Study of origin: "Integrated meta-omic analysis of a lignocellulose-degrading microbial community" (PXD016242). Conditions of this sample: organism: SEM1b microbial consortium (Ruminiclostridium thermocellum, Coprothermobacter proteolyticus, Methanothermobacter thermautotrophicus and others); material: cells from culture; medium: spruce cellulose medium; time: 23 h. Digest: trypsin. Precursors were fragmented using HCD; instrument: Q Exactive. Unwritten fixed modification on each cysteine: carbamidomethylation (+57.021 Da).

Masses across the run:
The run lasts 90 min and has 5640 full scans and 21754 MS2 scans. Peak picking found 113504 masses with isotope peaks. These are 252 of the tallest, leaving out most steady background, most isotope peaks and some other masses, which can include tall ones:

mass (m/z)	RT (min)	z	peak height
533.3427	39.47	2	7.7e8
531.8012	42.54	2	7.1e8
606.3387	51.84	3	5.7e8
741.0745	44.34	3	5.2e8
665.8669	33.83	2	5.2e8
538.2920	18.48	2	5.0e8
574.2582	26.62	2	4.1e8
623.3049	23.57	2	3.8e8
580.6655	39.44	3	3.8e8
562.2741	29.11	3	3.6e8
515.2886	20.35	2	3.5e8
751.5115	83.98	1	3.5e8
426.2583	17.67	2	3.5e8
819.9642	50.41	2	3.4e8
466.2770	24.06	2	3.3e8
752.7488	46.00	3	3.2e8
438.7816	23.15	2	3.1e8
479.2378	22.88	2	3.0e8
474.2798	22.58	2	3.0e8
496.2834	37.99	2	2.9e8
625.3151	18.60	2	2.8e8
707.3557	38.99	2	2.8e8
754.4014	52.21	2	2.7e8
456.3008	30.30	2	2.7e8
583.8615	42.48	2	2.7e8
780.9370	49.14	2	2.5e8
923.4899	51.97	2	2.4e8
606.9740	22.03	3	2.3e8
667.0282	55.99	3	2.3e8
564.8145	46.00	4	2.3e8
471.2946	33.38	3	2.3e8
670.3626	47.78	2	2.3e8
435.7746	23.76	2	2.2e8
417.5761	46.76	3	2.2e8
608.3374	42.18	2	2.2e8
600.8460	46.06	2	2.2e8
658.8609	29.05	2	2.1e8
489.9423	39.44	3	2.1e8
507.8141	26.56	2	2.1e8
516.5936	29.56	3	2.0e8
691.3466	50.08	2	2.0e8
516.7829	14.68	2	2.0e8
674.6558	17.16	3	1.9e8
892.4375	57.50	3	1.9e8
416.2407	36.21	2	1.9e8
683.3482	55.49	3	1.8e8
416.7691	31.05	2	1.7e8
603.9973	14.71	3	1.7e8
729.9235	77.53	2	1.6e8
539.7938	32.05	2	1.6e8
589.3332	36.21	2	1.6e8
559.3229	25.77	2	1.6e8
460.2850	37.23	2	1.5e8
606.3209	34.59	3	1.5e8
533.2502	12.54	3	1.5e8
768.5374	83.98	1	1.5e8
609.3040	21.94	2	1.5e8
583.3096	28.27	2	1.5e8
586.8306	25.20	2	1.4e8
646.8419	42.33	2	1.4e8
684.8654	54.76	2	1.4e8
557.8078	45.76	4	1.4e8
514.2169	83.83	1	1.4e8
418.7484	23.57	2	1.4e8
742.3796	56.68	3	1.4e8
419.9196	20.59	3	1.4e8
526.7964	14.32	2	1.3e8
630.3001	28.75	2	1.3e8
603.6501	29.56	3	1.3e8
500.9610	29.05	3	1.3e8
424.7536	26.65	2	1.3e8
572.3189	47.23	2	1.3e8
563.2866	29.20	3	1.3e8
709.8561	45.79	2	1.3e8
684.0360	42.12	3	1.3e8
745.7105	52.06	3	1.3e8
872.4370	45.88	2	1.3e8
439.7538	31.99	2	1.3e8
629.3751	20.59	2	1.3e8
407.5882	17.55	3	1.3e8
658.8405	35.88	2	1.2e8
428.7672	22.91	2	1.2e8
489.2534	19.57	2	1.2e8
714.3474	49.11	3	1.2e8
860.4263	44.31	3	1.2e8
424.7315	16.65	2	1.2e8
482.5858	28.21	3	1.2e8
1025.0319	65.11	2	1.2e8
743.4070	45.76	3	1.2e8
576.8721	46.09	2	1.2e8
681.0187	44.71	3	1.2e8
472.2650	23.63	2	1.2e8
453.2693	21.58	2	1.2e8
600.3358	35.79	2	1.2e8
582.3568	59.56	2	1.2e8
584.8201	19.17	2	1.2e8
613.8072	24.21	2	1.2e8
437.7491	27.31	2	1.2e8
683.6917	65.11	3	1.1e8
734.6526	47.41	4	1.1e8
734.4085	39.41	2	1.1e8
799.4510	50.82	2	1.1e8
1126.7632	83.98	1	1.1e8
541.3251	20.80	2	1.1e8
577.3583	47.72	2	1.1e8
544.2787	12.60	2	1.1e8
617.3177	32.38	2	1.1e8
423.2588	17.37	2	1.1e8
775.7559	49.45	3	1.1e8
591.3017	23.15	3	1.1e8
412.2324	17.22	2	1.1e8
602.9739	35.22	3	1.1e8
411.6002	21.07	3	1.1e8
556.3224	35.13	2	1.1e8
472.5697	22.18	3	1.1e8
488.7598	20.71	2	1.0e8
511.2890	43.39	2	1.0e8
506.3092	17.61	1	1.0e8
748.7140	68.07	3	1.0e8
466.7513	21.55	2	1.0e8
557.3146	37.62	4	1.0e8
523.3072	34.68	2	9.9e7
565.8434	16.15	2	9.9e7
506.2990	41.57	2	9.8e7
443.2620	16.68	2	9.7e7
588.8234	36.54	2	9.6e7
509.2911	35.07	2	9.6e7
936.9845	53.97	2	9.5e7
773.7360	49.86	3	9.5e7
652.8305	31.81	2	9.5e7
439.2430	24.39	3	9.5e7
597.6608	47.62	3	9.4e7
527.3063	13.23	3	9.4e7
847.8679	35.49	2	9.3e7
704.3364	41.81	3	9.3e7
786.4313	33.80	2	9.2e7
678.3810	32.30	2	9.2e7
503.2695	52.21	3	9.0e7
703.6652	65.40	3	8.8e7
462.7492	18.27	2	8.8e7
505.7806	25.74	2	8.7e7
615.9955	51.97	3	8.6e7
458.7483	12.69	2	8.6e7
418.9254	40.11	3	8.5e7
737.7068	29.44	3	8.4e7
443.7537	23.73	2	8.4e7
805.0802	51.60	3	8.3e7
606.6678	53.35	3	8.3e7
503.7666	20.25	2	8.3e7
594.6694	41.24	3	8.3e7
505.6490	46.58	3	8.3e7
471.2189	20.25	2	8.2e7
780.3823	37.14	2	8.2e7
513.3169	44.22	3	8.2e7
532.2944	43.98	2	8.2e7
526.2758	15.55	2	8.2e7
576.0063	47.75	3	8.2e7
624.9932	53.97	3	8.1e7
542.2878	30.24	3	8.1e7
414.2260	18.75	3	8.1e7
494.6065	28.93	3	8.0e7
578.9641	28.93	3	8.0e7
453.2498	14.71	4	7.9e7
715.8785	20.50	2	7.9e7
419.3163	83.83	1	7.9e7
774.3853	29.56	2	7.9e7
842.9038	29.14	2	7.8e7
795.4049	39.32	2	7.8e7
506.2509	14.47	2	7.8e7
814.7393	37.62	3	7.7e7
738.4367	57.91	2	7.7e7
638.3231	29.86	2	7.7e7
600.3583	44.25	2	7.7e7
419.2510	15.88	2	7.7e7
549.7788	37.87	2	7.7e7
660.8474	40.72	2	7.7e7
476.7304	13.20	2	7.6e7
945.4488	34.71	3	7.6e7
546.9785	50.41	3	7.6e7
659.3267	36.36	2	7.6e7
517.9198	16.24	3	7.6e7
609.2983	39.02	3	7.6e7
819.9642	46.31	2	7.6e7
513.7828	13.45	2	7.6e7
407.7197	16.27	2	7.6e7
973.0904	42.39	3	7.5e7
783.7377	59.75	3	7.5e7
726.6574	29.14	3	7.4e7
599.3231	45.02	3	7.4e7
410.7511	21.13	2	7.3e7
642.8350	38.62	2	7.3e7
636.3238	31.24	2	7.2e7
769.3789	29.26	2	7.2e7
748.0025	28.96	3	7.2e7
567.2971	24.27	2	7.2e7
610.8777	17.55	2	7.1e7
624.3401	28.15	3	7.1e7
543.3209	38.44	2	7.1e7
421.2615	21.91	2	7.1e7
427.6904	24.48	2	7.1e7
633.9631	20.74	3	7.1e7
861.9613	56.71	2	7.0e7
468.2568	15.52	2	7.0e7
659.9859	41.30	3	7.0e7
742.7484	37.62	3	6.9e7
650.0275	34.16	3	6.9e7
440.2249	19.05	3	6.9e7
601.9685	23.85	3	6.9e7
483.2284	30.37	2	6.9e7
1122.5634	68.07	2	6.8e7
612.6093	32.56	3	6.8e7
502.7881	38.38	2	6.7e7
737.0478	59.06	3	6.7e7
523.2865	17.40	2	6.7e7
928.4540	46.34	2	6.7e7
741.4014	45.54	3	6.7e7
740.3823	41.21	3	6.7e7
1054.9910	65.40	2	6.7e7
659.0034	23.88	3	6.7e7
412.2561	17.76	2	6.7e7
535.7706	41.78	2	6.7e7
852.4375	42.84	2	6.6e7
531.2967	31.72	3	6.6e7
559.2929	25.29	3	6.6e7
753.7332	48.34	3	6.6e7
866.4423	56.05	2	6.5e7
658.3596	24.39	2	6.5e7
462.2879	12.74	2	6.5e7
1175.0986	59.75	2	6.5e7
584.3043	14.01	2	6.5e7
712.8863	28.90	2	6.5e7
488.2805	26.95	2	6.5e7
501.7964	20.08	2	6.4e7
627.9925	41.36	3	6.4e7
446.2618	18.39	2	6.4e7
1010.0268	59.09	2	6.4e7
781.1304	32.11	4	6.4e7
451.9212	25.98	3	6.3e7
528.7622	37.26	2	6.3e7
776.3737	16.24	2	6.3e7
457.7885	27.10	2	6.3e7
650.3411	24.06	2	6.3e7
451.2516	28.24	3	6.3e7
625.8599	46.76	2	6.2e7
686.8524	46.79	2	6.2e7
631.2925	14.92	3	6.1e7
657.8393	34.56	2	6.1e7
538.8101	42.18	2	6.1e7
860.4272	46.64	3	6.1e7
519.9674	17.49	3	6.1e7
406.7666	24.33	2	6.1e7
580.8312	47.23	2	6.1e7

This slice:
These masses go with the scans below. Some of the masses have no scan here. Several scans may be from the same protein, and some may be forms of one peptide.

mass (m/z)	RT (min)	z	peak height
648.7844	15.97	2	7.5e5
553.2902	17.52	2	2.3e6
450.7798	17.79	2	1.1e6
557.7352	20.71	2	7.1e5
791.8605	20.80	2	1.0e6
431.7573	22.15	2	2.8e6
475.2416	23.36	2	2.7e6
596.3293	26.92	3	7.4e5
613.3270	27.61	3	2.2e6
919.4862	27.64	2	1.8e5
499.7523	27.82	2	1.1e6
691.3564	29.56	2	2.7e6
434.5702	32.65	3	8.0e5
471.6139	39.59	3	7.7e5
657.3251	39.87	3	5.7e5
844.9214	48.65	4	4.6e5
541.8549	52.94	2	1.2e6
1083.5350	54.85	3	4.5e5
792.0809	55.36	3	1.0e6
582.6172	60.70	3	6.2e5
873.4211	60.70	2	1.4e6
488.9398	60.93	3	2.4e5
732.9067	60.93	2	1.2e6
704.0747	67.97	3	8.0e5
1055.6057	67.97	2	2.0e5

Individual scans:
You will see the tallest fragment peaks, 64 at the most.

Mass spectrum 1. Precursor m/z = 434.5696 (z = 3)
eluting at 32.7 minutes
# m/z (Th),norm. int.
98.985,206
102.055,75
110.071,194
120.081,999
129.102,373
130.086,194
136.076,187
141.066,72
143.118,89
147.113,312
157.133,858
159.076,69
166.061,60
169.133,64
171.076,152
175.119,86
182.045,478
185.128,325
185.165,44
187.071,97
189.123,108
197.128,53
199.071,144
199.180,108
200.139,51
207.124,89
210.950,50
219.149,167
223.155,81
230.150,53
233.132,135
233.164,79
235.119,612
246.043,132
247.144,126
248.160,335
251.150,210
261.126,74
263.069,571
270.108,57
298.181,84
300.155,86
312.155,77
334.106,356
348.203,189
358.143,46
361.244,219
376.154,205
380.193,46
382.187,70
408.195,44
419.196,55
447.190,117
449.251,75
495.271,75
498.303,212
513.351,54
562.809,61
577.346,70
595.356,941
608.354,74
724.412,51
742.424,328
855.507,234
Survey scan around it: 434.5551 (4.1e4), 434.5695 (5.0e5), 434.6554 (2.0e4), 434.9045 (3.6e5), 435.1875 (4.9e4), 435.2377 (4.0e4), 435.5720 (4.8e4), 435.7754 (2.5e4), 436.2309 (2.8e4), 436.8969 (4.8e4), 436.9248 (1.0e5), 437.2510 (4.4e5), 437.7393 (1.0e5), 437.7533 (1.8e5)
Peptide: LADM[Oxidation]LFPHITK (near certain)
From: Glutamate--tRNA ligase (gltX, A3DD54, Acetivibrio thermocellus)
Fragment assignments: imm F = 120.08, y5 = 595.36, a2 = 157.13, PH internal = 235.12, DM[Oxidation] internal = 263.07, y1-H2O = 129.10, ADM[Oxidation] internal = 334.11, y2 = 248.16, y6 = 742.42, b2 = 185.13, y1 = 147.11, y7 = 855.51, y3 = 361.24, y4 = 498.30, HI internal = 251.15, DM[Oxidation]L internal = 376.15, y1-NH3 = 130.09, imm H = 110.07, PHI internal = 348.20, M[Oxidation]L-CO internal = 233.13, b4 = 447.19, AD internal = 187.07, PH-CO internal = 207.12, b3 = 300.16, y5++ = 298.18, HI-CO internal = 223.16, PHIT internal = 449.25, LFPH internal = 495.27, M[Oxidation]L internal = 261.13, FPH internal = 382.19, y5-H2O = 577.35, AD-CO internal = 159.08, a4 = 419.20, y2-H2O = 230.15, y6-H2O = 724.41, M[Oxidation]LF internal = 408.20

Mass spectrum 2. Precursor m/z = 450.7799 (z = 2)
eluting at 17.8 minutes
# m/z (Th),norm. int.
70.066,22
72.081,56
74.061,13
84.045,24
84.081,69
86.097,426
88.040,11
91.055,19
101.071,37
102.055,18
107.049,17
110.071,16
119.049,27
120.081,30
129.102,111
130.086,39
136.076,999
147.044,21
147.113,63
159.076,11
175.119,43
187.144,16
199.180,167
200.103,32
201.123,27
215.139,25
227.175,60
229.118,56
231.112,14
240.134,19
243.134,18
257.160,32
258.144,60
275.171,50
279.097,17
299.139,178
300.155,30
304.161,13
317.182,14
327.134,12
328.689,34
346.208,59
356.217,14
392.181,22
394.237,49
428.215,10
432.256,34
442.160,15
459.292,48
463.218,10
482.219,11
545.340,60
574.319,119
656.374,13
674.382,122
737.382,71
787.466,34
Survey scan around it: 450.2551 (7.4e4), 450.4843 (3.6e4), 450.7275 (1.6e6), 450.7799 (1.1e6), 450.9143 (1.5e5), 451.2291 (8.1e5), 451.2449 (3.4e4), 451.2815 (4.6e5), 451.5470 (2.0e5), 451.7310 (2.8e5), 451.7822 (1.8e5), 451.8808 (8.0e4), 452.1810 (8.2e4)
Peptide: LLELKER (very likely); else ILELREK (long shot)
From: Peptide chain release factor 2 (prfB, L7VLT0, Thermoclostridium stercorarium)
Fragment assignments (best match): imm L/I = 86.10, a2 = 199.18, y5 = 674.38, imm K-NH3 = 84.08, y4 = 545.34, b2 = 227.18, y6++ = 394.24, y1 = 175.12, y5-H2O++ = 328.69, y6 = 787.47, y3 = 432.26, imm E-H2O = 84.05, imm E = 102.06, b3 = 356.22, y5-H2O = 656.37, y2 = 304.16
Likely interfering peptide: YYDLAQK (2+), giving y1 = 147.11, y2 = 275.17, b2 = 327.13, y3 = 346.21, b3 = 442.16, y4 = 459.29, y5 = 574.32, y6 = 737.38

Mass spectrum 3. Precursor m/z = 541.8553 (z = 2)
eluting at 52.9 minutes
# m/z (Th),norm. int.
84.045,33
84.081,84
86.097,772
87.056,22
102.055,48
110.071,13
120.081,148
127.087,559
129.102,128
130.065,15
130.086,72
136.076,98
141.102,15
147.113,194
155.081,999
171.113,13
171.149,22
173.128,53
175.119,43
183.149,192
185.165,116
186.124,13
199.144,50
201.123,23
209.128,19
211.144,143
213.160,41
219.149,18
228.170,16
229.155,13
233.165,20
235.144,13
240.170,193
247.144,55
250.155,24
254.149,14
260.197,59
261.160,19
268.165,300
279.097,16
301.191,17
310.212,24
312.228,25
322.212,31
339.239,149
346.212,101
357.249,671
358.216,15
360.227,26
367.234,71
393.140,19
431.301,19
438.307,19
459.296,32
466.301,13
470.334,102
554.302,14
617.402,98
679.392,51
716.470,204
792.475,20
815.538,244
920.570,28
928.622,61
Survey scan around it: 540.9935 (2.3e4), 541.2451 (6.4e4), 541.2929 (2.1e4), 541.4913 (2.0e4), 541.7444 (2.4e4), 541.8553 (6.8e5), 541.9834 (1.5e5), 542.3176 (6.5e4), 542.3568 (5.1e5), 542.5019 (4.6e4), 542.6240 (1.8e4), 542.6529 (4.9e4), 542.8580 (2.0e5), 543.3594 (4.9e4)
Peptide: GPIVVFLPLK (near certain)
From: Transcriptional regulator (COPRO5265_1585, B5Y6G2, Coprothermobacter proteolyticus)
Fragment assignments: b2 = 155.08, imm L/I = 86.10, y3 = 357.25, a2 = 127.09, b3 = 268.17, y7 = 815.54, y6 = 716.47, y1 = 147.11, a3 = 240.17, PI-CO internal = 183.15, y3-H2O = 339.24, imm F = 120.08, PI internal = 211.14, y1-H2O = 129.10, IV-CO internal = 185.17, y4 = 470.33, VVF internal = 346.21, y5 = 617.40, imm K-NH3 = 84.08, y1-NH3 = 130.09, b4 = 367.23, y8 = 928.62, y2 = 260.20, VF internal = 247.14, VV internal = 199.14, IV internal = 213.16, IVVF internal = 459.30, VFL internal = 360.23, IVV internal = 312.23, PIV internal = 310.21, b3-H2O = 250.16, VV-CO internal = 171.15, FL-CO internal = 233.17, a5 = 438.31, FL internal = 261.16, VF-CO internal = 219.15, b5 = 466.30

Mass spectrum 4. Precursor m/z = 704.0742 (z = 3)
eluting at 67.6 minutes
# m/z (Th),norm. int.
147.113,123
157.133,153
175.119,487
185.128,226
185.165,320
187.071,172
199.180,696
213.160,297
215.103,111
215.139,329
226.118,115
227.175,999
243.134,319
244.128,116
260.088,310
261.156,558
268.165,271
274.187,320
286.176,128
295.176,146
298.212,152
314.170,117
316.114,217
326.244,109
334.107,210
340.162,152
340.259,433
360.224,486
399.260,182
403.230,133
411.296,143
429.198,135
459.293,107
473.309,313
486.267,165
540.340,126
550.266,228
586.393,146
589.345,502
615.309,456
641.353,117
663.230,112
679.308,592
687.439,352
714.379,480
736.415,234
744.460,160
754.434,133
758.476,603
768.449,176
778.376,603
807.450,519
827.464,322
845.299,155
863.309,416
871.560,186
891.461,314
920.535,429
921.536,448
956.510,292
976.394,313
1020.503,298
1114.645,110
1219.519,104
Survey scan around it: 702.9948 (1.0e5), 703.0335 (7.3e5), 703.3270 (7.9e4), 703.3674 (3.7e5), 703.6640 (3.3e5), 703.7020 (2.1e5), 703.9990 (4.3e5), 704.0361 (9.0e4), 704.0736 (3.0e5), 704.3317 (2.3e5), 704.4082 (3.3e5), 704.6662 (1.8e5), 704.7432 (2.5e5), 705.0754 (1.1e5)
Peptide: LLIIAEDVEGDALATLIVNK (near certain)
From: Chaperonin GroEL (groL, L7VM58, Thermoclostridium stercorarium)
Fragment assignments: b2 = 227.18, a2 = 199.18, y7 = 758.48, y2 = 261.16, y3 = 360.22, b3 = 340.26, y6 = 687.44, y4 = 473.31, LAT-H2O internal = 268.17, AED internal = 316.11, y8 = 871.56, LATL internal = 399.26, b7 = 768.45, IIA internal = 298.21, y5 = 586.39, LIIA internal = 411.30, IAED internal = 429.20, LAT internal = 286.18, y1 = 147.11, IAE internal = 314.17, y2-NH3 = 244.13, y11 = 1114.65, LIV internal = 326.24

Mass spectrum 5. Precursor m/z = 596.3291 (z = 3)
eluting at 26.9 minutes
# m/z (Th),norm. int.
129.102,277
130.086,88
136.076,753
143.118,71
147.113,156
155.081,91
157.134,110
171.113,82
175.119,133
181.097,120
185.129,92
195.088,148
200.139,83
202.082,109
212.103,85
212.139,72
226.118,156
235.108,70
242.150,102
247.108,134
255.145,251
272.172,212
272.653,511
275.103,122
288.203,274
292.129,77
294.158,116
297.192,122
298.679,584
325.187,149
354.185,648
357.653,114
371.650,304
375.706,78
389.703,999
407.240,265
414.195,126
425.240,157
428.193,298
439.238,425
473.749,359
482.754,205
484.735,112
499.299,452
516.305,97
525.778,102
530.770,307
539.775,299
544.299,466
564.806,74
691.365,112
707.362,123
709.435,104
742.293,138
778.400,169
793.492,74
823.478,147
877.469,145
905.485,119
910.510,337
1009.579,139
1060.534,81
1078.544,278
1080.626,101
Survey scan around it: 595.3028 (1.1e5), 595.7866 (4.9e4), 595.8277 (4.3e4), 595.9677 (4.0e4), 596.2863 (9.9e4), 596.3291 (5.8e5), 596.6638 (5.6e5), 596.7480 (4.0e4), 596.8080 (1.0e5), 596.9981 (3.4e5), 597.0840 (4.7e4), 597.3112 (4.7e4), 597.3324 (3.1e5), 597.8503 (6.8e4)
Peptide: HGVIHYAVSNIPGAVPR (near certain)
From: Alanine dehydrogenase (ald, F4LWA8, Tepidanaerobacter acetatoxydans)
Fragment assignments: b7++ = 389.70, imm Y = 136.08, b6++ = 354.19, y6++ = 298.68, b5++ = 272.65, b5 = 544.30, y5 = 499.30, b8++ = 439.24, b9-H2O++ = 473.75, y9 = 910.51, b10-H2O++ = 530.77, b10++ = 539.78, b10 = 1078.54, b4 = 407.24, y2-NH3 = 255.15, y2 = 272.17, b9++ = 482.75, b7 = 778.40, PGA internal = 226.12, NIP internal = 325.19, b2 = 195.09, y8 = 823.48, b8 = 877.47, y10 = 1009.58, y1 = 175.12, b6 = 707.36, b3 = 294.16, SN internal = 202.08, y7 = 709.44, y11 = 1080.63, a5 = 516.31, PG internal = 155.08, AV internal = 171.11, b10-H2O = 1060.53, AV-CO internal = 143.12, YA internal = 235.11

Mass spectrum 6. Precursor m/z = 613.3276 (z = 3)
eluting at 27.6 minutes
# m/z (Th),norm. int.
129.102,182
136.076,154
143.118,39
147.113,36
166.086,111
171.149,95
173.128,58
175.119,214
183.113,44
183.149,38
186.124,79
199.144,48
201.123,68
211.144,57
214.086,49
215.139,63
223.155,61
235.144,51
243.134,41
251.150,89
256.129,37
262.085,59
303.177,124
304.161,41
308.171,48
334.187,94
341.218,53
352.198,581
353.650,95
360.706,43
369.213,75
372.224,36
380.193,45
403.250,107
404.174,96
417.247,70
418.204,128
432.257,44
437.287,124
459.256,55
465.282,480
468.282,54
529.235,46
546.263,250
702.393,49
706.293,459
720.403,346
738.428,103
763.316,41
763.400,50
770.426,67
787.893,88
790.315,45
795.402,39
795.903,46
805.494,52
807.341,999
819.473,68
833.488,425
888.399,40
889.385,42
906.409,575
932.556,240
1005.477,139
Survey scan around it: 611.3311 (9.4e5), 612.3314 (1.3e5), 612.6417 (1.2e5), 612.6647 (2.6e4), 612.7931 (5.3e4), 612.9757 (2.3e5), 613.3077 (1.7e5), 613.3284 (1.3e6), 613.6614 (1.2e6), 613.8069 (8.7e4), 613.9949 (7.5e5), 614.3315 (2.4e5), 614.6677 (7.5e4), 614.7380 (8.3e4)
Peptide: LTHIPTGIVVTCQNER (near certain)
From: Peptide chain release factor 2 (prfB, L7VLT0, Thermoclostridium stercorarium)
Fragment assignments: y6 = 807.34, b3 = 352.20, y7 = 906.41, b4 = 465.28, y5 = 706.29, b8 = 833.49, b7 = 720.40, y4 = 546.26, b9 = 932.56, y1 = 175.12, y8 = 1005.48, y3 = 418.20, a4 = 437.29, y6++ = 404.17, VV-CO internal = 171.15, y5++ = 353.65, b3-H2O = 334.19, HI internal = 251.15, IPTG internal = 369.21, b8++ = 417.25, VT internal = 201.12, b2 = 215.14, HI-CO internal = 223.16, TC internal = 262.09, VT-CO internal = 173.13, IP internal = 211.14, PTGIV internal = 468.28, a8 = 805.49, b7-H2O = 702.39, VV internal = 199.14, y4-NH3 = 529.24, y6-NH3 = 790.32, VT-H2O internal = 183.11, b7++ = 360.71, y7-NH3 = 889.39, y2 = 304.16, y7-H2O = 888.40, IP-CO internal = 183.15, PTG internal = 256.13

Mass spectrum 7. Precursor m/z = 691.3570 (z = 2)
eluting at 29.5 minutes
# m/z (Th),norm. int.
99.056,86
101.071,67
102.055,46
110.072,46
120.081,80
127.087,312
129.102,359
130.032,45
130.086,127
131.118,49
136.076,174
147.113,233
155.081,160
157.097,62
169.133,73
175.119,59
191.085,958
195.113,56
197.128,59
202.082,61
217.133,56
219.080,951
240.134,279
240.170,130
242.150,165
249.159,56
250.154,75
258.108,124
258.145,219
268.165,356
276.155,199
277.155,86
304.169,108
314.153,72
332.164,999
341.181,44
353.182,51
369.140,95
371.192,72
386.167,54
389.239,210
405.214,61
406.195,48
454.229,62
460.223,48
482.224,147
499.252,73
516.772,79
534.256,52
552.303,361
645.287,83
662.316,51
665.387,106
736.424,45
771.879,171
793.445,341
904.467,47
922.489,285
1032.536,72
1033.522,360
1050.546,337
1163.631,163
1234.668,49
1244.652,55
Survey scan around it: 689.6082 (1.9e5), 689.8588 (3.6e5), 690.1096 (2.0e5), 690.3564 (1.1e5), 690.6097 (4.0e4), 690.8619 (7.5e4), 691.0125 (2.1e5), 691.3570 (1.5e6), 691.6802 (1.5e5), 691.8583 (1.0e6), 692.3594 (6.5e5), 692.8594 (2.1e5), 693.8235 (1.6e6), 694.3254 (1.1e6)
Peptide: M[Oxidation]AIQEGAIYLEK (near certain)
From: Alanine dehydrogenase (ald, F4LWA8, Tepidanaerobacter acetatoxydans)
Fragment assignments: b3 = 332.16, a2 = 191.09, b2 = 219.08, y4 = 552.30, y9-NH3 = 1033.52, y1-H2O = 129.10, b3-CH4SO = 268.17, y7 = 793.45, y9 = 1050.55, y8 = 922.49, y1 = 147.11, y2-H2O = 258.15, y3 = 389.24, y2 = 276.16, imm Y = 136.08, IQ internal = 242.15, y10 = 1163.63, b2-CH4SO = 155.08, y1-NH3 = 130.09, QE internal = 258.11, a3 = 304.17, y5 = 665.39, IY internal = 277.16, y9-H2O++ = 516.77, y9-H2O = 1032.54, b3-H2O = 314.15, IQE internal = 371.19, imm Q = 101.07, GAIY internal = 405.21, IY-CO internal = 249.16, QEGA internal = 386.17, IQE-H2O internal = 353.18, y11 = 1234.67, b4 = 460.22, YLE internal = 406.20, imm E = 102.06, y6 = 736.42

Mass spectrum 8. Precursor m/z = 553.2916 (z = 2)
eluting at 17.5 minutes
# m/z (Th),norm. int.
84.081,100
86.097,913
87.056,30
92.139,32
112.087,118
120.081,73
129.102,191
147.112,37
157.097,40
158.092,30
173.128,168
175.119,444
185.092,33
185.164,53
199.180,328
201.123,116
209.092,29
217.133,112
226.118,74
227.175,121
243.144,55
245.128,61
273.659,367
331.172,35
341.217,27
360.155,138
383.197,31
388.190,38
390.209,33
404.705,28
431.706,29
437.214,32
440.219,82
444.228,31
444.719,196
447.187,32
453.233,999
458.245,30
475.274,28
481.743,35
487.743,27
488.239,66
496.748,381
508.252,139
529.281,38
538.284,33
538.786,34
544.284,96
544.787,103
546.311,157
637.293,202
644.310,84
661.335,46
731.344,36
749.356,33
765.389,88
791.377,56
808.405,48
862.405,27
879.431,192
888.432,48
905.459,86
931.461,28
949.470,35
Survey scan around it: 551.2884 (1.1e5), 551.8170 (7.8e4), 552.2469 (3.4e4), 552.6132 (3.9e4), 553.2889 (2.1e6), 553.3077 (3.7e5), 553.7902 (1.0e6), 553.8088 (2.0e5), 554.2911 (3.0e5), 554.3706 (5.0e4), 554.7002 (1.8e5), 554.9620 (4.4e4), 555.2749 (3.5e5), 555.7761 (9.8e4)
Peptide: ISPFDASGRR (near certain)
From: Peptide chain release factor 2 (prfB, L7VLT0, Thermoclostridium stercorarium)
Fragment assignments: y8++ = 453.23, imm L/I = 86.10, y1 = 175.12, y9++ = 496.75, y5++ = 273.66, y8-NH3++ = 444.72, a2 = 173.13, y5 = 546.31, PFD internal = 360.16, imm R-NH3 = 112.09, b2 = 201.12, PF-CO internal = 217.13, parent-H2O++ iso1 = 544.79, parent-H2O++ = 544.28, y8 = 905.46, y6-NH3 = 644.31, imm F = 120.08, y9-NH3++ = 488.24, PF internal = 245.13, y7-NH3 = 791.38, y8-NH3 = 888.43, y7 = 808.41, y6 = 661.34, SP-CO internal = 157.10, y5-NH3 = 529.28, y6++ = 331.17, SP internal = 185.09, SPFD internal = 447.19, y8-H2O++ = 444.23, y4-NH3 = 458.25, y1-NH3 = 158.09, b9 = 931.46, y7++ = 404.71, y4 = 475.27, y9-H2O++ = 487.74

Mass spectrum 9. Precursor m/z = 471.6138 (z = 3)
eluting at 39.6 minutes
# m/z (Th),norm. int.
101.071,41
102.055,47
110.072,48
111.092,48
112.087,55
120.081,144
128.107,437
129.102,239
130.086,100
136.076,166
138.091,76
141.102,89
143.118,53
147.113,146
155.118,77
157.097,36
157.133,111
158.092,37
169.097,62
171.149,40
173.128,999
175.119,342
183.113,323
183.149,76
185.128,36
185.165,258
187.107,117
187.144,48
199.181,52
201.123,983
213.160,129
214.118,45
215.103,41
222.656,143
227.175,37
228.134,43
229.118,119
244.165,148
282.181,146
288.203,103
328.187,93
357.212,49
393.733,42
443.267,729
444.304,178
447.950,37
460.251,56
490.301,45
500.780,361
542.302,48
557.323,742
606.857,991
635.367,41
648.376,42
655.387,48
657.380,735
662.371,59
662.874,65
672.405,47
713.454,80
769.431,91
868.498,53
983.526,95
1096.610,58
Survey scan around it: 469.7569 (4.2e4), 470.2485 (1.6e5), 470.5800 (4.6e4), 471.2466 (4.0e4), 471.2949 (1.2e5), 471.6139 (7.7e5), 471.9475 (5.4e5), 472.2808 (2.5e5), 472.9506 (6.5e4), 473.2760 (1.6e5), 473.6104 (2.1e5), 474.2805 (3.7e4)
Peptide: VTVIDINVDRLR (near certain)
From: Alanine dehydrogenase (ald, F4LWA8, Tepidanaerobacter acetatoxydans)
Fragment assignments: a2 = 173.13, y10++ = 606.86, b2 = 201.12, y9++ = 557.32, y11++ = 657.38, y7++ = 443.27, y8++ = 500.78, y1 = 175.12, b2-H2O = 183.11, VI-CO internal = 185.17, y3 = 444.30, b3-H2O = 282.18, y3++ = 222.66, VI internal = 213.16, ID internal = 229.12, VD-CO internal = 187.11, y2 = 288.20, y8-NH3 = 983.53, VID internal = 328.19, y9-NH3 = 1096.61, imm R-NH3 = 112.09, y7-NH3 = 868.50, y4-NH3 = 542.30, NV internal = 214.12, IN internal = 228.13, y11-H2O++ = 648.38, VD internal = 215.10, y1-NH3 = 158.09

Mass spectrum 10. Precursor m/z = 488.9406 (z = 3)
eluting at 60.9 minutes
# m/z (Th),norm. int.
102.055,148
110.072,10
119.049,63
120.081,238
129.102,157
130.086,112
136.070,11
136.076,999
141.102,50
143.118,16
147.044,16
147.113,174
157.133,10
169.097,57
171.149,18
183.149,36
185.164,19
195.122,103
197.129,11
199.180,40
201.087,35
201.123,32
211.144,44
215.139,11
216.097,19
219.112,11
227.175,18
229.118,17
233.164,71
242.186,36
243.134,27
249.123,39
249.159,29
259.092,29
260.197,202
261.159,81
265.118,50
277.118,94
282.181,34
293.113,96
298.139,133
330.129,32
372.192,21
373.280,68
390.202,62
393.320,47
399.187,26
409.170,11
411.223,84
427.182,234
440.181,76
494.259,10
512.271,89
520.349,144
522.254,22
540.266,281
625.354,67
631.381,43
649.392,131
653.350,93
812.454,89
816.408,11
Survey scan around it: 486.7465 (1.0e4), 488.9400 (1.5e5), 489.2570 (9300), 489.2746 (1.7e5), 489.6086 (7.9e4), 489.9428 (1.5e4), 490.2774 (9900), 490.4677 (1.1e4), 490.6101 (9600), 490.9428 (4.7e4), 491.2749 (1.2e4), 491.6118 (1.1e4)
Peptide: IPAEEIYEFLLK (near certain)
From: Glutamate--tRNA ligase (gltX, A3DD54, Acetivibrio thermocellus)
Fragment assignments: imm Y = 136.08, b5 = 540.27, imm F = 120.08, PAEE internal = 427.18, y2 = 260.20, y1 = 147.11, y1-H2O = 129.10, imm E = 102.06, y4 = 520.35, PAE internal = 298.14, y5 = 649.39, y1-NH3 = 130.09, YE internal = 293.11, EF internal = 277.12, b6 = 653.35, a5 = 512.27, y6 = 812.45, b4 = 411.22, FL internal = 261.16, YEF internal = 440.18, FL-CO internal = 233.16, y3 = 373.28, a6 = 625.35, EFL internal = 390.20, PA internal = 169.10, YE-CO internal = 265.12, PA-CO internal = 141.10, b2 = 211.14, y5-H2O = 631.38, LL-CO internal = 199.18, EF-CO internal = 249.12, a2 = 183.15, y2-H2O = 242.19, AE internal = 201.09, b3 = 282.18, AEE internal = 330.13, EE internal = 259.09, EI internal = 243.13, b5-H2O = 522.25, EFL-H2O internal = 372.19, LL internal = 227.18, b7 = 816.41, EI-CO internal = 215.14

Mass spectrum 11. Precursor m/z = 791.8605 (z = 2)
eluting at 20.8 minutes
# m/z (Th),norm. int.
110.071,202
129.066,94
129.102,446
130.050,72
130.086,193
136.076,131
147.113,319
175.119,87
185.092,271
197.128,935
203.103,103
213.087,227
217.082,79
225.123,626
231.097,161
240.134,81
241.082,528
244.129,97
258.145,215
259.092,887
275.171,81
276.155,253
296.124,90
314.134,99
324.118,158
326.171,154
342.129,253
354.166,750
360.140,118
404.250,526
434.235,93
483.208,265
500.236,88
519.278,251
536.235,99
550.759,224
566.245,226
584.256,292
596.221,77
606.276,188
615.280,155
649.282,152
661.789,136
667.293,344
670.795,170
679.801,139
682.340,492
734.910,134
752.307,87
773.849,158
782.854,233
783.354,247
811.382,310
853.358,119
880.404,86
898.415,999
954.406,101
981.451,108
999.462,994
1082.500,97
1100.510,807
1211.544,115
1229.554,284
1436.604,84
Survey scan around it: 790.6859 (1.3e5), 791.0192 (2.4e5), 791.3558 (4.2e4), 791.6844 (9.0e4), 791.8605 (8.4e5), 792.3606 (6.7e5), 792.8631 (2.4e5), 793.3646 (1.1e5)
Peptide: [Gln->pyro-Glu]-QIEETTSEYDKEK (near certain)
From: Chaperonin GroEL (groL, L7VM58, Thermoclostridium stercorarium)
Fragment assignments: y7 = 898.42, y8 = 999.46, a2 = 197.13, EE internal = 259.09, y9 = 1100.51, b3 = 354.17, b2 = 225.12, EE-H2O internal = 241.08, y3 = 404.25, y5 = 682.34, y1-H2O = 129.10, b6-H2O = 667.29, y1 = 147.11, y6 = 811.38, b5 = 584.26, y10 = 1229.55, TT-H2O internal = 185.09, b4 = 483.21, y2 = 276.16, EET-H2O internal = 342.13, y4 = 519.28, parent-H2O++ iso1 = 783.35, parent-H2O++ = 782.85, ET-H2O internal = 213.09, b5-H2O = 566.25, y9++ = 550.76, y2-H2O = 258.15, y1-NH3 = 130.09, y10-H2O++ = 606.28, y11-H2O++ = 670.80, ET internal = 231.10, y10++ = 615.28, a3 = 326.17, y11++ = 679.80, imm Y = 136.08, EET internal = 360.14, y10-H2O = 1211.54, y8-H2O = 981.45, TT internal = 203.10, EYDK internal = 536.24, y9-H2O = 1082.50, DK internal = 244.13, y8++ = 500.24, y7-H2O = 880.40, b12 = 1436.60, SE internal = 217.08

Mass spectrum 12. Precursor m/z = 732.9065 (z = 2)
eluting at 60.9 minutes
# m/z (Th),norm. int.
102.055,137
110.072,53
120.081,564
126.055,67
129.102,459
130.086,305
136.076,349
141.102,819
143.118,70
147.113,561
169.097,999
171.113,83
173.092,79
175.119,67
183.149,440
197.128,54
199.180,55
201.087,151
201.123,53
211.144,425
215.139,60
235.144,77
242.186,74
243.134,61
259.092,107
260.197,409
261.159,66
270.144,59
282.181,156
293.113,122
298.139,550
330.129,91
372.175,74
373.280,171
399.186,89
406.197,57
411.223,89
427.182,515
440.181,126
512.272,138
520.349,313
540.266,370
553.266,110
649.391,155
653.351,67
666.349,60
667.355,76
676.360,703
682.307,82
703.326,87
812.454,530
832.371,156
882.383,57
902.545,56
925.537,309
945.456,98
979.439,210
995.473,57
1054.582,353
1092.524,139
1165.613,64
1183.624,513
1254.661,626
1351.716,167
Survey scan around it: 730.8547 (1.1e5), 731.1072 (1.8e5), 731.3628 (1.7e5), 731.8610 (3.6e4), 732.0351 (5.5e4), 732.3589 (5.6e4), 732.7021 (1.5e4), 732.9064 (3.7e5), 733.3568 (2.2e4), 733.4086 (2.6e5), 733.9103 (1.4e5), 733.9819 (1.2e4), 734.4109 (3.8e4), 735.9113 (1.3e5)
The same neutral mass as scan 10, at another charge and at about the same time. The peaks in common include scan 10's b5, b6, y1, y2, y3, y4, y5 and y6.
Peptide: IPAEEIYEFLLK (near certain)
From: Glutamate--tRNA ligase (gltX, A3DD54, Acetivibrio thermocellus)
Fragment assignments: PA internal = 169.10, PA-CO internal = 141.10, y11++ = 676.36, y10 = 1254.66, imm F = 120.08, y1 = 147.11, PAE internal = 298.14, y6 = 812.45, PAEE internal = 427.18, y9 = 1183.62, y1-H2O = 129.10, a2 = 183.15, b2 = 211.14, y2 = 260.20, b5 = 540.27, y8 = 1054.58, imm Y = 136.08, y4 = 520.35, y7 = 925.54, y1-NH3 = 130.09, y3 = 373.28, y11 = 1351.72, b3 = 282.18, y5 = 649.39, AE internal = 201.09, b9 = 1092.52, a5 = 512.27, imm E = 102.06, YEF internal = 440.18, YE internal = 293.11, IYEF internal = 553.27, EE internal = 259.09, b8 = 945.46, AEE internal = 330.13, b4 = 411.22, PAEEIY internal = 703.33, AE-CO internal = 173.09, y11-H2O++ = 667.36, EEI internal = 372.18, y2-H2O = 242.19, b6 = 653.35, FL internal = 261.16, y9-H2O = 1165.61, EI internal = 243.13, EI-CO internal = 215.14, EIY internal = 406.20

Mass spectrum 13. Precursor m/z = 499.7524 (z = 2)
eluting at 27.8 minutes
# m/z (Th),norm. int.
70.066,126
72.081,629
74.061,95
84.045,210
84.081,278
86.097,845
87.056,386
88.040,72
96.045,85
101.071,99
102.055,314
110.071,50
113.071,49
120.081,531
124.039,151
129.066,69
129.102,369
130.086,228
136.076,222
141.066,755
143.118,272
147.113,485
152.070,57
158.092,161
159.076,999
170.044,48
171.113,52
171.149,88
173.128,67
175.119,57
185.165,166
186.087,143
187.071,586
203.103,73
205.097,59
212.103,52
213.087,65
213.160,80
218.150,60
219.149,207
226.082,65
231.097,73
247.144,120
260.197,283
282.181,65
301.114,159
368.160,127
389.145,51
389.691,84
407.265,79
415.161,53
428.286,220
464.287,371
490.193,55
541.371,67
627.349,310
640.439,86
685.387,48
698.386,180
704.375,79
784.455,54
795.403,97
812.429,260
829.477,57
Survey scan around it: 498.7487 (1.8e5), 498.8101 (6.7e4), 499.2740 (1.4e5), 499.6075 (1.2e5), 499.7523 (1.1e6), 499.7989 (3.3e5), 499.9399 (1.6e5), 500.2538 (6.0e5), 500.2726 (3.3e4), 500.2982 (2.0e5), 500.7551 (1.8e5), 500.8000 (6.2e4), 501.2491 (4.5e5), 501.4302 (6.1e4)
Peptide: GENAYGFLK (near certain)
From: Peptide chain release factor 2 (prfB, L7VLT0, Thermoclostridium stercorarium)
Fragment assignments: a2 = 159.08, imm L/I = 86.10, b2 = 187.07, imm F = 120.08, y1 = 147.11, imm N = 87.06, y4 = 464.29, y1-H2O = 129.10, imm E = 102.06, y5 = 627.35, y2 = 260.20, imm K-NH3 = 84.08, y7 = 812.43, y1-NH3 = 130.09, imm Y = 136.08, imm E-H2O = 84.05, y6 = 698.39, NA-CO internal = 158.09, b3 = 301.11, NA internal = 186.09, YGF internal = 368.16, y7-NH3 = 795.40, y3 = 407.27, GF internal = 205.10

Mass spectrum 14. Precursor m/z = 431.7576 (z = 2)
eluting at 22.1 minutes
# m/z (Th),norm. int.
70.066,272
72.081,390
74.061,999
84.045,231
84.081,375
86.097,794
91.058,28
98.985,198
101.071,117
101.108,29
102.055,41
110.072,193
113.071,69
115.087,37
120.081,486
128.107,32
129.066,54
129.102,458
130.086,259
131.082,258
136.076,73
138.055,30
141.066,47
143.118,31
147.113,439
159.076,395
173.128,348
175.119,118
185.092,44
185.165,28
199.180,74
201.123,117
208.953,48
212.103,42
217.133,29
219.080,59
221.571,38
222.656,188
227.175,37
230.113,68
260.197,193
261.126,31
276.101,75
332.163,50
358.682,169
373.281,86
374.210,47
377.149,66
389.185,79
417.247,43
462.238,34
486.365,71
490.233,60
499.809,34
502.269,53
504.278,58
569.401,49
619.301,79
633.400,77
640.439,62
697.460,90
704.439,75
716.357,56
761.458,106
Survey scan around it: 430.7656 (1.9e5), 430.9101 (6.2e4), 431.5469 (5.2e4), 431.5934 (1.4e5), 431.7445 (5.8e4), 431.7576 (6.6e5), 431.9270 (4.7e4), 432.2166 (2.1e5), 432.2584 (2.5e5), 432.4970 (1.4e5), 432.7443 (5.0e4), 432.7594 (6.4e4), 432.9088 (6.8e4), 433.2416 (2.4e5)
Peptide: TGAM[Oxidation]IILK (near certain)
From: Chaperonin GroEL (groL, L7VM58, Thermoclostridium stercorarium)
Fragment assignments: a1 = 74.06, imm L/I = 86.10, y1-H2O = 129.10, y1 = 147.11, b2 = 159.08, imm K-NH3 = 84.08, y1-NH3 = 130.09, a2 = 131.08, y2 = 260.20, GA-CO internal = 101.07, y7 = 761.46, y7-CH4SO = 697.46, y3 = 373.28, GAM[Oxidation]I internal = 389.19, y5 = 633.40, y6 = 704.44, GAM[Oxidation] internal = 276.10, II-CO internal = 199.18, y4 = 486.37, b3 = 230.11, b4 = 377.15, y6-CH4SO = 640.44, b5 = 490.23, AM[Oxidation] internal = 219.08, GA internal = 129.07, AM[Oxidation]I internal = 332.16, y5-CH4SO = 569.40, M[Oxidation]II internal = 374.21, b2-H2O = 141.07, b3-H2O = 212.10, II internal = 227.18, a5 = 462.24, M[Oxidation]I internal = 261.13, imm K = 101.11

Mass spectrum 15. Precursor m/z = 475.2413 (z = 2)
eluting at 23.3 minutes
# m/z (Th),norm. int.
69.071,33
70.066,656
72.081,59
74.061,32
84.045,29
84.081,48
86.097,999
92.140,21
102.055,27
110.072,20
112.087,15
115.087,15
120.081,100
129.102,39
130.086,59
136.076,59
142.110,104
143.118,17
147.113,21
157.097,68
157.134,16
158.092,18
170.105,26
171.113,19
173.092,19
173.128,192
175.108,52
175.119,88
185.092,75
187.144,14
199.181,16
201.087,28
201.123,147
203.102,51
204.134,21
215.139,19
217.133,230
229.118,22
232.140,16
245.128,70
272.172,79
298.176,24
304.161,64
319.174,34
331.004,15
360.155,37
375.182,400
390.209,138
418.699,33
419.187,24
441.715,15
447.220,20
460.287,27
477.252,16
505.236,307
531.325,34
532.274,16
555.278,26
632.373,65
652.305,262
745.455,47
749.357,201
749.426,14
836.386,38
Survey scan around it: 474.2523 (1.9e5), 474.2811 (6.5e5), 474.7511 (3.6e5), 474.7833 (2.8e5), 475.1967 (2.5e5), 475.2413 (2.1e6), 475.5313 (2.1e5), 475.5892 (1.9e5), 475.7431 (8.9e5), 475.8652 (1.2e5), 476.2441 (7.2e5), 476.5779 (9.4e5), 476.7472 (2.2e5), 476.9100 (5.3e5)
Against scan 8, this peptide measures about 156.10 Da lighter. Recurring here: scan 8's b2 and y1. Shifted by that mass: that scan's y4 to 319.17 (y3 here), y5 to 390.21 (y4 here), y6 to 505.24 (y5 here), y7 to 652.31 (y6 here), y8 to 749.36 (y7 here).
Peptide: ISPFDASGR (near certain)
From: Peptide chain release factor 2 (prfB, L7VLT0, Thermoclostridium stercorarium)
Fragment assignments: imm L/I = 86.10, imm P = 70.07, y7++ = 375.18, y5 = 505.24, y6 = 652.31, PF-CO internal = 217.13, y7 = 749.36, a2 = 173.13, b2 = 201.12, y4 = 390.21, imm F = 120.08, y1 = 175.12, SP internal = 185.09, PF internal = 245.13, SP-CO internal = 157.10, y8 = 836.39, PFD internal = 360.16, y3 = 319.17, y8++ = 418.70, b3 = 298.18, y1-NH3 = 158.09, y2 = 232.14, imm R-NH3 = 112.09
Likely interfering peptide: TTLTAAITR (2+), giving b2 = 203.10, y4 = 460.29, y5 = 531.33, y6 = 632.37, y7 = 745.46

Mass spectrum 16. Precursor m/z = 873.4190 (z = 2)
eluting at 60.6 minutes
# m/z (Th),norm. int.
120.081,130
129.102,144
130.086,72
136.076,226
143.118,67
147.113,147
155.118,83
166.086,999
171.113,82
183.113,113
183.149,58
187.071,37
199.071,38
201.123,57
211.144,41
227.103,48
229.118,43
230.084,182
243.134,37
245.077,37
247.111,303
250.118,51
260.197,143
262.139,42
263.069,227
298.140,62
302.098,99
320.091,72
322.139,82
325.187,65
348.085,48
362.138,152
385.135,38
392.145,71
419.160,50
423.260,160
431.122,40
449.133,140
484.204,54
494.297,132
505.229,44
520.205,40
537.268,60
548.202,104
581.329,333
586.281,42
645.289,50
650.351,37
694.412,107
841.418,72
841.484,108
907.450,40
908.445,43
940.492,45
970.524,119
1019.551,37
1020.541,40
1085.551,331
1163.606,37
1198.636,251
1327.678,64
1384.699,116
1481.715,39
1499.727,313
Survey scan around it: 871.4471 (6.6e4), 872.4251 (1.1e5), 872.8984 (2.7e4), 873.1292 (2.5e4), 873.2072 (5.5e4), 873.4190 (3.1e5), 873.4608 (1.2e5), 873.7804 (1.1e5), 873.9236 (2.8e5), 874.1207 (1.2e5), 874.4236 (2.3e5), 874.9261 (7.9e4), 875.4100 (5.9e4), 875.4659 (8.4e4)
Peptide: VM[Oxidation]DGEIDEFISAYLK (near certain)
From: Peptide chain release factor 2 (prfB, L7VLT0, Thermoclostridium stercorarium)
Fragment assignments: y5 = 581.33, y9 = 1085.55, y13 = 1499.73, b2 = 247.11, y10 = 1198.64, M[Oxidation]D internal = 263.07, imm Y = 136.08, y3 = 423.26, b3 = 362.14, y1 = 147.11, y1-H2O = 129.10, y2 = 260.20, M[Oxidation]DGE internal = 449.13, y4 = 494.30, imm F = 120.08, y8 = 970.52, y12 = 1384.70, b2-CH4SO = 183.11, y7 = 841.48, y6 = 694.41, b5 = 548.20, DGE internal = 302.10, SAY internal = 322.14, M[Oxidation]DG internal = 320.09, parent-CH4SO++ = 841.42, y1-NH3 = 130.09, DEF internal = 392.15, y11 = 1327.68, b3-CH4SO = 298.14, IS internal = 201.12, b5-CH4SO = 484.20, b4 = 419.16, IDEF internal = 505.23, ID internal = 229.12, a5 = 520.21, y13-H2O = 1481.72, DE internal = 245.08, EI internal = 243.13, GE internal = 187.07

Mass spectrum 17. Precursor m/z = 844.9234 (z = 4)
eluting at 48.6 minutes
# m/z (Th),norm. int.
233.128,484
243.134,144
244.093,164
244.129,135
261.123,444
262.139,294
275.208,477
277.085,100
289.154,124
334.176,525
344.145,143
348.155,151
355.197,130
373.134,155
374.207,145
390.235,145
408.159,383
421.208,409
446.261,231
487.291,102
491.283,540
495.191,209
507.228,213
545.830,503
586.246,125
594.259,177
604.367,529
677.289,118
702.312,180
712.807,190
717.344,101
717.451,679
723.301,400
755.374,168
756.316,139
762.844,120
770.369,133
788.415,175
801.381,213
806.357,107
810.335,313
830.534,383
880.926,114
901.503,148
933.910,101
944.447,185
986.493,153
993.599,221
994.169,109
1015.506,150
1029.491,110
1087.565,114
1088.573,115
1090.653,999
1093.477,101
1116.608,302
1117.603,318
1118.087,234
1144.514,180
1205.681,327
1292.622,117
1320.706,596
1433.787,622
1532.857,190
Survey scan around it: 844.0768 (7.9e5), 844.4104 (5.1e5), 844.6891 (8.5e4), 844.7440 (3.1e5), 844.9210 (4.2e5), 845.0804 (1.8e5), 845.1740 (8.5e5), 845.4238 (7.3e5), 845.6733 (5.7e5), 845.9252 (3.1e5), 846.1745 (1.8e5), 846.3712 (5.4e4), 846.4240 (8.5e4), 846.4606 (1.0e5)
Peptide: GYISHYMVTDSEKMEAVIDDPYILITDKK with an M+2 precursor (near certain)
From: Chaperonin GroEL (groL, L7VM58, Thermoclostridium stercorarium)
Fragment assignments: y9 = 1090.65, y6 = 717.45, y12 = 1433.79, y11 = 1320.71, y4 = 491.28, y5 = 604.37, b3 = 334.18, y9++ = 545.83, PY-CO internal = 233.13, y2 = 275.21, PY internal = 261.12, b4 = 421.21, y7 = 830.53, y10 = 1205.68, y8 = 993.60, y13 = 1532.86, PYI internal = 374.21, y3 = 390.24, IDD internal = 344.15, DK internal = 244.13, PYIL internal = 487.29

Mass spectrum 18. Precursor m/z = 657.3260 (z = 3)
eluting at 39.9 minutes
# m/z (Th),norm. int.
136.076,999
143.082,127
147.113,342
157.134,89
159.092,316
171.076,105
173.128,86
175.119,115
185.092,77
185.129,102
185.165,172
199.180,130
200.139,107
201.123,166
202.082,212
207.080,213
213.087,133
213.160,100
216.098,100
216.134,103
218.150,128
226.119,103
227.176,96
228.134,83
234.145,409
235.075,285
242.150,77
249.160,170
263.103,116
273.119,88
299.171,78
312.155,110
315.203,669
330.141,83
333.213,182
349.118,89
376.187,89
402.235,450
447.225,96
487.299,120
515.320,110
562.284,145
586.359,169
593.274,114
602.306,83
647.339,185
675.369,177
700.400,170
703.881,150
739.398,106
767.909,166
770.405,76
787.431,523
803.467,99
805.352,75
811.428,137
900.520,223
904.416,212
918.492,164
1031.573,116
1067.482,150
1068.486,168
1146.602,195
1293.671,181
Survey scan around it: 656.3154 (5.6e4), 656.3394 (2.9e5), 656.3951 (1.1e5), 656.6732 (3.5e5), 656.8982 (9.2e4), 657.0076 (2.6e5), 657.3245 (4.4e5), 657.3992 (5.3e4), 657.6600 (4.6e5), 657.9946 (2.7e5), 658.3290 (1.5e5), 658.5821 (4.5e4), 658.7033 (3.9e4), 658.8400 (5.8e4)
Peptide: M[Oxidation]SNSGALFDLDKLNDVSK (near certain)
From: Glutamate--tRNA ligase (gltX, A3DD54, Acetivibrio thermocellus)
Fragment assignments: y3-H2O = 315.20, y7++ = 402.24, y2 = 234.15, y1 = 147.11, b2 = 235.08, a2 = 207.08, SN internal = 202.08, y10 = 1146.60, y11++ = 647.34, y3 = 333.21, y11 = 1293.67, y6 = 675.37, y14++ = 767.91, y8 = 918.49, y12++ = 703.88, y5 = 562.28, y15++ = 811.43, FD internal = 263.10, y9 = 1031.57, LN-CO internal = 200.14, y13++ = 739.40, b2-CH4SO = 171.08, y2-H2O = 216.13, AL internal = 185.13, SGA internal = 216.10, y7 = 803.47, ALFD internal = 447.23, AL-CO internal = 157.13, b3 = 349.12, LFD internal = 376.19, LN internal = 228.13, NSGA internal = 330.14, GAL internal = 242.15

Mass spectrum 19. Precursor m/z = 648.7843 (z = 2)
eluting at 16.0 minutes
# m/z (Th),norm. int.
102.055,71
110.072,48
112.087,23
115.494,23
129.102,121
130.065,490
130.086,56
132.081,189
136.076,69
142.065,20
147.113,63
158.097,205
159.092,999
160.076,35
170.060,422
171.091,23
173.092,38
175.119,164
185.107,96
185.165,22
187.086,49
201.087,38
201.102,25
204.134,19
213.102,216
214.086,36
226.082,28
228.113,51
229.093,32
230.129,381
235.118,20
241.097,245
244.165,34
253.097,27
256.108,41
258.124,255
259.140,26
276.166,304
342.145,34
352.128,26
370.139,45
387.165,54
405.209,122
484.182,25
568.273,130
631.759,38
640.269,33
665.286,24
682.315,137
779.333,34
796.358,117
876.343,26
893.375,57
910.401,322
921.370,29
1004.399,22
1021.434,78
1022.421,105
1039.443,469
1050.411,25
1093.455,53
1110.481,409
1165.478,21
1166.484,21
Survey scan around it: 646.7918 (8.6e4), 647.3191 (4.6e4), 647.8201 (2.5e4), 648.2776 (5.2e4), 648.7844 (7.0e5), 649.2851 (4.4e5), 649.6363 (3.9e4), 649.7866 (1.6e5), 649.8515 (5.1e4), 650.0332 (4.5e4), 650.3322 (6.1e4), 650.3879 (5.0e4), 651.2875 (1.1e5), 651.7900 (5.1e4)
Peptide: WAENNNYETR (near certain)
From: Peptide chain release factor 2 (prfB, L7VLT0, Thermoclostridium stercorarium)
Fragment assignments: imm W = 159.09, y8 = 1039.44, y9 = 1110.48, a2 = 230.13, y7 = 910.40, y2 = 276.17, b2 = 258.12, y1 = 175.12, y5 = 682.32, y4 = 568.27, y3 = 405.21, y6 = 796.36, y8-NH3 = 1022.42, y8-H2O = 1021.43, imm E = 102.06, imm Y = 136.08, y7-NH3 = 893.38, b3 = 387.17, y9-NH3 = 1093.46, AE-CO internal = 173.09, AE internal = 201.09, y6-NH3 = 779.33, parent-NH3++ = 640.27, NN internal = 229.09, y2-NH3 = 259.14, b4-NH3 = 484.18, y5-NH3 = 665.29, imm R-NH3 = 112.09

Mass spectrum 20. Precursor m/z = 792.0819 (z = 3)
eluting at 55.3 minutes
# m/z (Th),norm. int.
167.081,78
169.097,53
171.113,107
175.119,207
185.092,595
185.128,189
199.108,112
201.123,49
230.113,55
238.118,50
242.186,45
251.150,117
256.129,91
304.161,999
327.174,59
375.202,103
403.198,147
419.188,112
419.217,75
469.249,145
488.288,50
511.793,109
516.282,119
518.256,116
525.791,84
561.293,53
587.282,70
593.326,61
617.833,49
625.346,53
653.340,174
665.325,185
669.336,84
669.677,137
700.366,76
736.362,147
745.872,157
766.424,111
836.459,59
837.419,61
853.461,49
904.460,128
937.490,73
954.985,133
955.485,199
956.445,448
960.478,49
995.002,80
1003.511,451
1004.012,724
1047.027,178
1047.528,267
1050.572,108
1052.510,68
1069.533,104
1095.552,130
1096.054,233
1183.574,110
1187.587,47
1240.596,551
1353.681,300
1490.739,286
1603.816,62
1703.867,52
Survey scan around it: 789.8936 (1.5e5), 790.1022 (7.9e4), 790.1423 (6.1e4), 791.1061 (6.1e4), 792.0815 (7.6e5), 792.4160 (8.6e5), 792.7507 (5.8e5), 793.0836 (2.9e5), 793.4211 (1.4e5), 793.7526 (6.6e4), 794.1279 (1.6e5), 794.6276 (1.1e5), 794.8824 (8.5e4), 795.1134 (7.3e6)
Peptide: LAPSPTGFIHLGNLYGAFVDER (near certain)
From: Glutamate--tRNA ligase (gltX, A3DD54, Acetivibrio thermocellus)
Fragment assignments: y2 = 304.16, y18++ iso1 = 1004.01, PS internal = 185.09, y11 = 1240.60, y18++ = 1003.51, y8 = 956.45, y12 = 1353.68, y13 = 1490.74, y19++ iso1 = 1047.53, y20++ iso1 = 1096.05, y1 = 175.12, y17++ iso1 = 955.49, b2 = 185.13, y5 = 665.33, y19++ = 1047.03, PTGFIH internal = 653.34, y13++ = 745.87, PTGF internal = 403.20, y6 = 736.36, y17++ = 954.99, y20++ = 1095.55, y16++ = 904.46, PTGFI internal = 516.28, IH internal = 251.15, y4 = 518.26, y3 = 419.19, PT internal = 199.11, y10 = 1183.57, LG internal = 171.11, y9 = 1069.53, GAFV internal = 375.20, APS internal = 256.13, y18-NH3++ = 995.00, PS-H2O internal = 167.08, PSPTGF internal = 587.28, y9-NH3 = 1052.51, y14 = 1603.82, AP internal = 169.10, APS-H2O internal = 238.12

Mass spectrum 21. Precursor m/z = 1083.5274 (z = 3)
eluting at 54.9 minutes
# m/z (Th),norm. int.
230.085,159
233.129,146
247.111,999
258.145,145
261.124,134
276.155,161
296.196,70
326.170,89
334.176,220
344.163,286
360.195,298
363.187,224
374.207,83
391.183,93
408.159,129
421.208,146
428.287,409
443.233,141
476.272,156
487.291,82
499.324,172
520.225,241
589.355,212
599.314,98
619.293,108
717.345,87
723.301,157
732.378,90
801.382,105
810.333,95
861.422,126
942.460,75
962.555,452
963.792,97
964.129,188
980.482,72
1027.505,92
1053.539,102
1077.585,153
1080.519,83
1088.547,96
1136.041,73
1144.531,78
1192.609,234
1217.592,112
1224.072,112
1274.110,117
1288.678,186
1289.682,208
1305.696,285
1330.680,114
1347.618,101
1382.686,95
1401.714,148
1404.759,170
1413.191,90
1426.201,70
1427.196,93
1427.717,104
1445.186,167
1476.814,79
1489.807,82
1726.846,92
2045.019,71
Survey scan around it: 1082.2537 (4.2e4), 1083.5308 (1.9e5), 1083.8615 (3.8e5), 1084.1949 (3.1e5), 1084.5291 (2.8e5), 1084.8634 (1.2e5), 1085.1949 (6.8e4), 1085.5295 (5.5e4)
Peptide: GYISHYMVTDSEKMEAVIDDPYILITDK with an M+2 precursor (very likely)
From: Chaperonin GroEL (groL, L7VM58, Thermoclostridium stercorarium)
Fragment assignments: y8 = 962.56, y11 = 1305.70, y10 = 1192.61, y3 = 363.19, b3 = 334.18, y5 = 589.36, y11-NH3 iso1 = 1289.68, y11-NH3 = 1288.68, y12 = 1404.76, y4 = 476.27, y9 = 1077.59, b4 = 421.21, PYI internal = 374.21, PYIL internal = 487.29

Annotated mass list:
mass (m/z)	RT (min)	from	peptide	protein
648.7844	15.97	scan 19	WAENNNYETR	prfB
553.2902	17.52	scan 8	ISPFDASGRR	prfB
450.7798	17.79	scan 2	LLELKER	prfB
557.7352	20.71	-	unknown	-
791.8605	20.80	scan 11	[Gln->pyro-Glu]-QIEETTSEYDKEK	groL
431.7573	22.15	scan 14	TGAM[Oxidation]IILK	groL
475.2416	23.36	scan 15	ISPFDASGR	prfB
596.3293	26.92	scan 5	HGVIHYAVSNIPGAVPR	ald
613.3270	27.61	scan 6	LTHIPTGIVVTCQNER	prfB
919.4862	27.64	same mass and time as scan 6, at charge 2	LTHIPTGIVVTCQNER	prfB
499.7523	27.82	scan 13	GENAYGFLK	prfB
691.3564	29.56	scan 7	M[Oxidation]AIQEGAIYLEK	ald
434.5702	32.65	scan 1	LADM[Oxidation]LFPHITK	gltX
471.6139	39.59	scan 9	VTVIDINVDRLR	ald
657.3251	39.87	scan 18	M[Oxidation]SNSGALFDLDKLNDVSK	gltX
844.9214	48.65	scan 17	GYISHYMVTDSEKMEAVIDDPYILITDKK with an M+2 precursor	groL
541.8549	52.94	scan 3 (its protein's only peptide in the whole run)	GPIVVFLPLK	Transcriptional regulator (B5Y6G2) (rests on one peptide)
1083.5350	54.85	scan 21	GYISHYMVTDSEKMEAVIDDPYILITDK with an M+2 precursor	groL
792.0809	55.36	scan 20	LAPSPTGFIHLGNLYGAFVDER	gltX
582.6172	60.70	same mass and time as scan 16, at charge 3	VM[Oxidation]DGEIDEFISAYLK	prfB
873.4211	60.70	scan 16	VM[Oxidation]DGEIDEFISAYLK	prfB
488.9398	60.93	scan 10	IPAEEIYEFLLK	gltX
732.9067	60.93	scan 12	IPAEEIYEFLLK	gltX
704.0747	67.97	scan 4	LLIIAEDVEGDALATLIVNK	groL
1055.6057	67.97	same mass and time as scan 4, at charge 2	LLIIAEDVEGDALATLIVNK	groL

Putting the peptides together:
- Scans 1, 10, 12, 18 and 20: 4 peptides of Glutamate--tRNA ligase (gltX, A3DD54, Acetivibrio thermocellus). These scans cover residues 6-16, 40-61, 351-368 and 374-385 of its 546 residues.
- Scans 2, 6, 8, 13, 15, 16 and 19: 7 peptides of Peptide chain release factor 2 (prfB, L7VLT0, Thermoclostridium stercorarium). These scans cover residues 126-135, 156-164, 175-184, 234-249, 266-272 and 320-334 of its 339 residues.
- Scans 4, 11, 14, 17 and 21: 5 peptides of Chaperonin GroEL (groL, L7VM58, Thermoclostridium stercorarium). These scans cover residues 196-224, 245-264, 350-362 and 437-444 of its 536 residues.
- Scans 5, 7 and 9: 3 peptides of Alanine dehydrogenase (ald, F4LWA8, Tepidanaerobacter acetatoxydans). These scans cover residues 140-151, 194-205 and 292-308 of its 374 residues.